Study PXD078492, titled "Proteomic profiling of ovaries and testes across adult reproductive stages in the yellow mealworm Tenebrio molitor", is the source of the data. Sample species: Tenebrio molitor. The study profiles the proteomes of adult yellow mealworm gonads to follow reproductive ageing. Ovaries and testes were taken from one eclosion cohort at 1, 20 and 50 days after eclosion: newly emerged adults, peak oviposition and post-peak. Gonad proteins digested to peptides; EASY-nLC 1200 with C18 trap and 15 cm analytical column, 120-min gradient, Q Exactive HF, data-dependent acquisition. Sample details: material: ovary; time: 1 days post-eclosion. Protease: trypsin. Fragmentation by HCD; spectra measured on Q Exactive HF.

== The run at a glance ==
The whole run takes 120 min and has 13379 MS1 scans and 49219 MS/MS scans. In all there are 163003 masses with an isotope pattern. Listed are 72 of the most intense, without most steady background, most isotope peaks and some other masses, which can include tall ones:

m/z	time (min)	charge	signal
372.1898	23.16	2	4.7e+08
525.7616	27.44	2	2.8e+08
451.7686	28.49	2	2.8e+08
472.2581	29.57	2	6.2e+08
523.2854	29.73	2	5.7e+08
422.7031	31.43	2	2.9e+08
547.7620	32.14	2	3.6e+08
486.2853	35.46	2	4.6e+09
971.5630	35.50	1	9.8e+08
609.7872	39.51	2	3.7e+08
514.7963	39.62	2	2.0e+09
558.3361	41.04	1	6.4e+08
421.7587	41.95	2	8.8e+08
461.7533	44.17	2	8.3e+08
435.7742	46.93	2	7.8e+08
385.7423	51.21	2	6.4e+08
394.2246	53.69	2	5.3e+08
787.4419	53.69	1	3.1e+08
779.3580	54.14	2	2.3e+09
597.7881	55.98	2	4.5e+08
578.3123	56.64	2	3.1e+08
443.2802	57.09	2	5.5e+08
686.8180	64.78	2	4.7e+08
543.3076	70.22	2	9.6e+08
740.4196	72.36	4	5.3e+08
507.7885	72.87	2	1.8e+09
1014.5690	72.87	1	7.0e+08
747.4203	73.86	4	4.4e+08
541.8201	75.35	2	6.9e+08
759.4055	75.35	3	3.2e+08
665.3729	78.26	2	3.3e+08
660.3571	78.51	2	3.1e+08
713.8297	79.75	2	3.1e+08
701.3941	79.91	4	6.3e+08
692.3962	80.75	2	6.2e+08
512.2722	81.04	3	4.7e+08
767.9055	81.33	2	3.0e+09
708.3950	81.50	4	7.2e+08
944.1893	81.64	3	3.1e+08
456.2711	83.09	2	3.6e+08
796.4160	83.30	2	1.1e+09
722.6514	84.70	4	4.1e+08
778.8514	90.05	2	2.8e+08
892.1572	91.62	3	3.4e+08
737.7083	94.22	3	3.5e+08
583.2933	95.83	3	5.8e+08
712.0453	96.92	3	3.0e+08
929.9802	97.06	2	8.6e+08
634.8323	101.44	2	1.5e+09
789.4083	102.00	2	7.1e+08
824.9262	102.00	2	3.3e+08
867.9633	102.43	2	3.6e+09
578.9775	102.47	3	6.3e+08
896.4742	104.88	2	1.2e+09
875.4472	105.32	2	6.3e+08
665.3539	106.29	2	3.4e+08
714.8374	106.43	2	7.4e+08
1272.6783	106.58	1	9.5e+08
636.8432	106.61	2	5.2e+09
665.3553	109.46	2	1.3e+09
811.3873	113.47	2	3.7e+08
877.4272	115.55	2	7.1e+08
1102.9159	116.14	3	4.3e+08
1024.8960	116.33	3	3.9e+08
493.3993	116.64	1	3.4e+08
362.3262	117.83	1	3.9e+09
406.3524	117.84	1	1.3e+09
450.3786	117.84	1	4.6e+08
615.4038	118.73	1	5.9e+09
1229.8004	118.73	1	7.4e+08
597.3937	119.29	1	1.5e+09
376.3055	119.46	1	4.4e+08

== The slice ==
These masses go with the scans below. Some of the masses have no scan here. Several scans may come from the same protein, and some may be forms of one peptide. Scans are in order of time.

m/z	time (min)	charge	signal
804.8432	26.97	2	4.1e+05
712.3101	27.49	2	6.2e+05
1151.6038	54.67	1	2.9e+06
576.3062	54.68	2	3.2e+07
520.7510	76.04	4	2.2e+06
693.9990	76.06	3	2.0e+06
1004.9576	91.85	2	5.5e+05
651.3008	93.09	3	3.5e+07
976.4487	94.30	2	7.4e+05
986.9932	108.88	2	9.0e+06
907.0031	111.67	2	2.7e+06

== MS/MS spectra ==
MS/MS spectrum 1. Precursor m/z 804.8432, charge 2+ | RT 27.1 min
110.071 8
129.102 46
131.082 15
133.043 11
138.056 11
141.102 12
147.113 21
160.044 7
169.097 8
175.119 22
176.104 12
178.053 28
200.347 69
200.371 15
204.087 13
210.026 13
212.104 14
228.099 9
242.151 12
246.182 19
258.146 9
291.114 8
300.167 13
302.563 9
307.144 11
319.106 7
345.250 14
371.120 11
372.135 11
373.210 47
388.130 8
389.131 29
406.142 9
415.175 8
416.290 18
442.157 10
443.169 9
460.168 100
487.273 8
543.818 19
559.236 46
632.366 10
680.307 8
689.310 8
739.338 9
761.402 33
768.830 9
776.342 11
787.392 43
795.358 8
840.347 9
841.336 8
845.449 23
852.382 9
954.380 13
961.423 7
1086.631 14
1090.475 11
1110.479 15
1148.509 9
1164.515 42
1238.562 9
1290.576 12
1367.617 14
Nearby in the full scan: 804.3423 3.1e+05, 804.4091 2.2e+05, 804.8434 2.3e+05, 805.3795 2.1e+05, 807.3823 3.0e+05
Possible peptides:
- APNC(cam)PLNC(cam)NTGTC(cam)K via the M+2 peak, probability 90%
Source protein: Low-density lipoprotein receptor-related protein 2 (GEV33_014122, A0A8J6H7A8)
Peak annotations: y1-H2O = 129.102, immonium C(cam) = 133.043, a2 = 141.102, y1 = 147.113, b2 = 169.097, y2 = 307.144, a4 = 415.175, b4 = 443.169, y6 = 680.307, y8 = 954.380, y10 = 1164.515

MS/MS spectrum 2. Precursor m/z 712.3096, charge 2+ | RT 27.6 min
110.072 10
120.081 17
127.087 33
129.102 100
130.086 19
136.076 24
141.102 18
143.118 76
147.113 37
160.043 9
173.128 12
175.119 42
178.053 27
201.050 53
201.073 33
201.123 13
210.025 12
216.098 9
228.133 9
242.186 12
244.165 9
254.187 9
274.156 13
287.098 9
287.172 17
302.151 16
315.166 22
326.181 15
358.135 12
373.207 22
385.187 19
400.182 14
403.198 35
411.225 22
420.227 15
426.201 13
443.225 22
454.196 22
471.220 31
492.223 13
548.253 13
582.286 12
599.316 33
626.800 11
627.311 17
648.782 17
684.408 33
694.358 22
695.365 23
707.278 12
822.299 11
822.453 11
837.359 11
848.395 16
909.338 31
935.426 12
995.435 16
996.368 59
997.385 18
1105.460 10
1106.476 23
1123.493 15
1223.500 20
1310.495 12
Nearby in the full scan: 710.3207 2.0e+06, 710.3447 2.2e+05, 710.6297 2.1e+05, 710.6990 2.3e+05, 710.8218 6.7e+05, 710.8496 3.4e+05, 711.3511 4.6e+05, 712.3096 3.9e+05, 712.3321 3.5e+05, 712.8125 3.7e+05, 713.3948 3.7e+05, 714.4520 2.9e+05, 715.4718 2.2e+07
Possible peptides:
- ISGGLSSDEENC(cam)R, probability 99%
Source protein: Low-density lipoprotein receptor-related protein 2 (GEV33_014122, A0A8J6H7A8)
Peak annotations: a2 = 173.128, y1 = 175.119, b2 = 201.123, a4 = 287.172, b4 = 315.166, y5 = 707.278, y6 = 822.299, y7 = 909.338, y8 = 996.368, y11 = 1223.500

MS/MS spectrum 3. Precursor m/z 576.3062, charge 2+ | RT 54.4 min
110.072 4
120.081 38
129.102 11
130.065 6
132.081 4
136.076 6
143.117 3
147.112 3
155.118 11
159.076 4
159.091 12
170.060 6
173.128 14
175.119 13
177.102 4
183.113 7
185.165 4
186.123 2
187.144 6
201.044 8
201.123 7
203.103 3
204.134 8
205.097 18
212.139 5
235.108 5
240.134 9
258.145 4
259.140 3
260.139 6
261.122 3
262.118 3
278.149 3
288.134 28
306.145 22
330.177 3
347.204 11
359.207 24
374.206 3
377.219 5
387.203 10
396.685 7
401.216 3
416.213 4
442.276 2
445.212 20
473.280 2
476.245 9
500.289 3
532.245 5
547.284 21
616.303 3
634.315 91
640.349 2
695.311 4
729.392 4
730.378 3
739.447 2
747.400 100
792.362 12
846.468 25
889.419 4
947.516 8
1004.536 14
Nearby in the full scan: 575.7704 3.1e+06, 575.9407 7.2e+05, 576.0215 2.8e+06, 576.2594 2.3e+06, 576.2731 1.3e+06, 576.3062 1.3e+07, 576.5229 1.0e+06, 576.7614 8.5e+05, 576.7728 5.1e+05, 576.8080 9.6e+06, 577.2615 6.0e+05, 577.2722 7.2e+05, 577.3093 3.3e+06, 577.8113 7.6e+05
Possible peptides:
- FGTVLSAEATR, probability 99%
Source protein: Attacin C-terminal domain-containing protein (GEV33_001461, A0A8J6HPI5)
Peak annotations: immonium F = 120.081, internal GT = 159.076, internal TV-CO = 173.128, y1 = 175.119, a2 = 177.102, internal TV-H2O = 183.113, internal TV = 201.123, b2 = 205.097, internal GTV-H2O = 240.134, internal GTV = 258.145, y2-NH3 = 259.140, a3 = 278.149, b3-H2O = 288.134, b3 = 306.145, y3-NH3 = 330.177, y3 = 347.204, y7 2+ = 374.206, b4-H2O = 387.203, y4 = 476.245, b5-H2O = 500.289, y5 = 547.284, y6-H2O = 616.303, y6 = 634.315, y7-H2O = 729.392, y7-NH3 = 730.378, y7 = 747.400, y8 = 846.468, y9 = 947.516, y10 = 1004.536

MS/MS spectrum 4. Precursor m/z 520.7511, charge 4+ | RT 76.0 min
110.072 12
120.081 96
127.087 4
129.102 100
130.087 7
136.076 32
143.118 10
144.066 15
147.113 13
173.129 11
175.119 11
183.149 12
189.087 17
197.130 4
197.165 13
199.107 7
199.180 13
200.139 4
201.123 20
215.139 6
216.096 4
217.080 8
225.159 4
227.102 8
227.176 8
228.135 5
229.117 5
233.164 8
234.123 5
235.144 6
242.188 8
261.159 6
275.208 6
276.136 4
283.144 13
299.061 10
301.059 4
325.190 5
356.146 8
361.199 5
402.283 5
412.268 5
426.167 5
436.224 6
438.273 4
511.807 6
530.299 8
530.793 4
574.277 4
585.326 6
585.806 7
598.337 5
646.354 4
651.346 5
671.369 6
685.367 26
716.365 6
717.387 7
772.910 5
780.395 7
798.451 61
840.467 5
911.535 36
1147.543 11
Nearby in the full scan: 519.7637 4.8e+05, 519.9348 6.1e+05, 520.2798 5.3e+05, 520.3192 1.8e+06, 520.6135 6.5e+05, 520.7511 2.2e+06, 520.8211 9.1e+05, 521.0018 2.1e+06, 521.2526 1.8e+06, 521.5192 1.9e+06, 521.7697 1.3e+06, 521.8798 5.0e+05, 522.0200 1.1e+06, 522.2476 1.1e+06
Possible peptides:
- DTPEESSFQFLQC(cam)VHKK, probability 90%
Source protein: 12 kDa hemolymph protein e (Q7YWD4)
Peak annotations: immonium H = 110.072, immonium F = 120.081, y1-H2O = 129.102, y1-NH3 = 130.087, y1 = 147.113, a2 = 189.087, b2 = 217.080, y2 = 275.208, internal PEE = 356.146, y3 = 412.268, y8 2+ = 530.299, y9-NH3 2+ = 585.806, y5 = 671.369
Apparently also in the isolation window: KLLSYFIR, charge 2, m/z 520.32; its peaks: y1 = 175.119, b2 = 242.188, y4 = 598.337, y5 = 685.367, y6 = 798.451, y7 = 911.535

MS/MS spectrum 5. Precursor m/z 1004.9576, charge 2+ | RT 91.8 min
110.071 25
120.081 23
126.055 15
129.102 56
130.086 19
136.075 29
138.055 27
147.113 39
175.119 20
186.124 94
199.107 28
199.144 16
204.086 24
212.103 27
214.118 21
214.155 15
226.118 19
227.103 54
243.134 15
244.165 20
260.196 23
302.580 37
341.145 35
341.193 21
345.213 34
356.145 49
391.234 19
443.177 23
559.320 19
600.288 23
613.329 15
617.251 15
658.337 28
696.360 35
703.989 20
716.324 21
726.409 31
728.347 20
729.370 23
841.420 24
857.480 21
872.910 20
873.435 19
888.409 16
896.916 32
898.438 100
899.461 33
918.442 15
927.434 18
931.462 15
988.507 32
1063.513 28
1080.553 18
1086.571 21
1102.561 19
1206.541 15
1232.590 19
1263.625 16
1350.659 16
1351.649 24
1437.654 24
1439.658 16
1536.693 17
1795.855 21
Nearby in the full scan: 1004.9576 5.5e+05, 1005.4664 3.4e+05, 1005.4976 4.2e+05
Compared with scan 4, this peptide measures about 71.07 Da lighter. Shared peaks include scan 4's y1. Shifted by that mass: scan 4's y3 to 341.193 (y2 here), y5 to 600.288 (y4 here).
Possible peptides:
- DTPEESSFQFLQC(cam)VH(cam)K, probability 90%
Source protein: 12 kDa hemolymph protein e (Q7YWD4)
Peak annotations: immonium H = 110.071, immonium F = 120.081, y1-H2O = 129.102, y1-NH3 = 130.086, y1 = 147.113, y2 = 341.193, b4 = 443.177, y4 = 600.288, y5 = 728.347, y6 = 841.420, y14-NH3 2+ = 888.409, y14 2+ = 896.916, y7 = 988.507, y9 = 1263.625, y10 = 1350.659

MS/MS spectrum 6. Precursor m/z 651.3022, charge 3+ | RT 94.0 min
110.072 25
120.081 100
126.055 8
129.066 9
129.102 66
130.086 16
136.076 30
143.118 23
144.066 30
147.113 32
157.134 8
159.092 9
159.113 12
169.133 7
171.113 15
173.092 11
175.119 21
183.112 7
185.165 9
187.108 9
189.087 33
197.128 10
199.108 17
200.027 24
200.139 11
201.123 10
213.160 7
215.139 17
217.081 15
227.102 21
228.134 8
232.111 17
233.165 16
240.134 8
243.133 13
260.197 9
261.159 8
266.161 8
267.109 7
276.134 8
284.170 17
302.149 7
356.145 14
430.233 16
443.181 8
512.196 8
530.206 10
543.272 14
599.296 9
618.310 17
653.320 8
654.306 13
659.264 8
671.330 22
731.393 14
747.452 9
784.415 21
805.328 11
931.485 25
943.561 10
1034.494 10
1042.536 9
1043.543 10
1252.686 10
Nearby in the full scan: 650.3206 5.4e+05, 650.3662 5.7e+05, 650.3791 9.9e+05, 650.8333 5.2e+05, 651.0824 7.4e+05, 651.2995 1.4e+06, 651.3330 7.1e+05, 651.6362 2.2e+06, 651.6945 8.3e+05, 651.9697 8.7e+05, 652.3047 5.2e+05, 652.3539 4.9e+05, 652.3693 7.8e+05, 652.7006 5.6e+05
Relative to scan 5, this peptide measures about 57.02 Da lighter. The peaks in common include that scan's b4 and y1. Shifted by that mass: that scan's y2 to 284.170, y4 to 543.272, y5 to 671.330, y6 to 784.415, y7 to 931.485.
Possible peptides:
- DTPEESSFQFLQC(cam)VHK, probability 99%
Source protein: 12 kDa hemolymph protein e (Q7YWD4)
Peak annotations: immonium H = 110.072, immonium F = 120.081, y1-H2O = 129.102, y1-NH3 = 130.086, y1 = 147.113, a2 = 189.087, b2 = 217.081, y2-H2O = 266.161, y2 = 284.170, internal PEE = 356.145, b4 = 443.181, y4 = 543.272, y5-NH3 = 654.306, y5 = 671.330, y6 = 784.415, y7 = 931.485

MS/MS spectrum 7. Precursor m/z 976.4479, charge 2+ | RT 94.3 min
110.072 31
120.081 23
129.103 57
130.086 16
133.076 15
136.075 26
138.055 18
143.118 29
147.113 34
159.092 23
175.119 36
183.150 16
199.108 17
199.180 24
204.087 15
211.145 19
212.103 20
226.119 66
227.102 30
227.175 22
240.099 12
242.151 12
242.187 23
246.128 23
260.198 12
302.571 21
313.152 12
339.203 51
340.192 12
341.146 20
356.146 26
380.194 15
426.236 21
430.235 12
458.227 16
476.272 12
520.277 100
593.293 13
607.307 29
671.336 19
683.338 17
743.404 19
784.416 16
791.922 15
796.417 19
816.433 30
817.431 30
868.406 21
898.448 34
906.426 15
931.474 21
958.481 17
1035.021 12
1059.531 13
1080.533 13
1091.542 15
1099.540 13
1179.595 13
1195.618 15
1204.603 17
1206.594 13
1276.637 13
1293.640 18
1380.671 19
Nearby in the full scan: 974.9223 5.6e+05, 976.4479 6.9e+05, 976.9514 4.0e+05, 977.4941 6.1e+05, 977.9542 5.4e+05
The same neutral mass as scan 6, at another charge and at about the same time. The peaks in common include scan 6's y1, y5, y6 and y7.
Possible peptides:
- DTPEESSFQFLQC(cam)VHK, probability 99%
Source protein: 12 kDa hemolymph protein e (Q7YWD4)
Peak annotations: immonium H = 110.072, immonium F = 120.081, y1-H2O = 129.103, y1-NH3 = 130.086, y1 = 147.113, y5 = 671.336, y6 = 784.416, y14 2+ = 868.406, y7 = 931.474, y8 = 1059.531, y9 = 1206.594, y10-NH3 = 1276.637, y10 = 1293.640, y11 = 1380.671

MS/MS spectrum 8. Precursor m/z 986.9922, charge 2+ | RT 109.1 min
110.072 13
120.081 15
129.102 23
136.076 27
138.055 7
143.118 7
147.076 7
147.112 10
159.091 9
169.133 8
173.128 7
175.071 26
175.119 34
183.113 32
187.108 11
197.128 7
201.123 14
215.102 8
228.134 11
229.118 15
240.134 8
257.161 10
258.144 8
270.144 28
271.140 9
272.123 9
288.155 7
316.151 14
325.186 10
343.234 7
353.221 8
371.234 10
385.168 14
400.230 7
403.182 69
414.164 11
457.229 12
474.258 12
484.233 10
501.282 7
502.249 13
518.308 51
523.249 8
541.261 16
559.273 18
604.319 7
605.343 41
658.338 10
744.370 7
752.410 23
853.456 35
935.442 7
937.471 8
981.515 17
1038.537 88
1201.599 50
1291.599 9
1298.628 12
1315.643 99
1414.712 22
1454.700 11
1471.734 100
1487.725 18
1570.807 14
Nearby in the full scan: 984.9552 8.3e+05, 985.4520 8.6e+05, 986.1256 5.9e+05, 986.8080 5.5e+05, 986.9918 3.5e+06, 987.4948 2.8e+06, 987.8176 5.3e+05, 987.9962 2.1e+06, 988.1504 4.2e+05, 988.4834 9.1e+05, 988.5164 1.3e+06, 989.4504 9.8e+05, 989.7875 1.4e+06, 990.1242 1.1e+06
Possible peptides:
- SSLDVGVNYGQTFSPFVR, probability 99%
Source protein: Attacin C-terminal domain-containing protein (GEV33_001461, A0A8J6HPI5)
Peak annotations: immonium F = 120.081, immonium Y = 136.076, a2 = 147.076, internal SL-CO = 173.128, b2 = 175.071, y1 = 175.119, internal SL-H2O = 183.113, internal DV-CO = 187.108, internal SL = 201.123, internal DV = 215.102, internal LD = 229.118, y2-NH3 = 257.161, b3-H2O = 270.144, internal GVN = 271.140, internal DVG = 272.123, b3 = 288.155, internal SLD = 316.151, b4-H2O = 385.168, b4 = 403.182, a5 = 474.258, y4-NH3 = 501.282, b5 = 502.249, y4 = 518.308, b6-H2O = 541.261, b6 = 559.273, y5 = 605.343, b7 = 658.338, y6 = 752.410, y7 = 853.456, b9 = 935.442, y8 = 981.515, y9 = 1038.537, y10 = 1201.599, y11-NH3 = 1298.628, y11 = 1315.643, y12 = 1414.712, y13-NH3 = 1454.700, y13 = 1471.734, y14 = 1570.807

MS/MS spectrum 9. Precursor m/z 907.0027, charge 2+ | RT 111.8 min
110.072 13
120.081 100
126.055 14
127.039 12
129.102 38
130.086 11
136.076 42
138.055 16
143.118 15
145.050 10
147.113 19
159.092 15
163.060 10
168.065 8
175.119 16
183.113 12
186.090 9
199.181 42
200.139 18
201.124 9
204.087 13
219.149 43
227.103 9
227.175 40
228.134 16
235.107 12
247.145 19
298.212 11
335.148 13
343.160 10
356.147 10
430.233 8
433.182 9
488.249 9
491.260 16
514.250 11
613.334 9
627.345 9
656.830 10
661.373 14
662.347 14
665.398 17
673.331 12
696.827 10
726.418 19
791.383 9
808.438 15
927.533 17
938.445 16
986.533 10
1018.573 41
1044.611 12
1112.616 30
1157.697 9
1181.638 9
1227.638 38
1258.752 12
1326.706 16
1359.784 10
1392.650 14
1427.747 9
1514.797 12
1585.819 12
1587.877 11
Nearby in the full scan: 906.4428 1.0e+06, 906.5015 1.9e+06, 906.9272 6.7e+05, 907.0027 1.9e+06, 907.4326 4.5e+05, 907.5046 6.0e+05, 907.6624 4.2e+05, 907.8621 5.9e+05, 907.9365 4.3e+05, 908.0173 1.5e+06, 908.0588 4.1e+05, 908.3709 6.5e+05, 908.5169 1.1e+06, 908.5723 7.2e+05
Possible peptides:
- ILASTVDGQYVYTLLR via the M+1 peak, probability 99%
Source protein: Low-density lipoprotein receptor-related protein 2 (GEV33_014122, A0A8J6H7A8)
Peak annotations: immonium Y = 136.076, y1 = 175.119, a2 = 199.181, b2 = 227.175, b3 = 298.212, y5 = 665.398, y7 = 927.533, y9 = 1112.616, y10 = 1227.638, y11 = 1326.706, y12 = 1427.747, y13 = 1514.797, y14 = 1585.819

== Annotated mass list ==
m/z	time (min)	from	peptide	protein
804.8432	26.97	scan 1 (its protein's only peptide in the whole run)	APNC(cam)PLNC(cam)NTGTC(cam)K via the M+2 peak	Low-density lipoprotein receptor-related protein 2 (A0A8J6H7A8) (rests on one peptide)
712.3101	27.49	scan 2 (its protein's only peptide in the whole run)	ISGGLSSDEENC(cam)R	Low-density lipoprotein receptor-related protein 2 (A0A8J6H7A8) (rests on one peptide)
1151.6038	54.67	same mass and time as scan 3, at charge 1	FGTVLSAEATR	Attacin C-terminal domain-containing protein (A0A8J6HPI5)
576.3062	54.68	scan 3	FGTVLSAEATR	Attacin C-terminal domain-containing protein (A0A8J6HPI5)
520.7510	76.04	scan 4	DTPEESSFQFLQC(cam)VHKK	12 kDa hemolymph protein e (Q7YWD4)
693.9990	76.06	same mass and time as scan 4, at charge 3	DTPEESSFQFLQC(cam)VHKK	12 kDa hemolymph protein e (Q7YWD4)
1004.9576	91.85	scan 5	DTPEESSFQFLQC(cam)VH(cam)K	12 kDa hemolymph protein e (Q7YWD4)
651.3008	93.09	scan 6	DTPEESSFQFLQC(cam)VHK	12 kDa hemolymph protein e (Q7YWD4)
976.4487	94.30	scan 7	DTPEESSFQFLQC(cam)VHK	12 kDa hemolymph protein e (Q7YWD4)
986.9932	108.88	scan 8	SSLDVGVNYGQTFSPFVR	Attacin C-terminal domain-containing protein (A0A8J6HPI5)
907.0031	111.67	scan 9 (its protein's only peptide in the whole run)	ILASTVDGQYVYTLLR via the M+1 peak	Low-density lipoprotein receptor-related protein 2 (A0A8J6H7A8) (rests on one peptide)

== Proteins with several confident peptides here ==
- Scans 1, 2 and 9: 3 peptides of Low-density lipoprotein receptor-related protein 2 (GEV33_014122, A0A8J6H7A8). These scans cover residues 2844-2856, 4109-4124 and 4317-4330 of its 4776 residues.
- Scans 3 and 8: 2 peptides of Attacin C-terminal domain-containing protein (GEV33_001461, A0A8J6HPI5). These scans cover residues 106-116 and 124-141 of its 154 residues.
- Scans 4, 5, 6 and 7: 2 peptides of 12 kDa hemolymph protein e (Q7YWD4). These scans cover residues 104-120 of its 123 residues.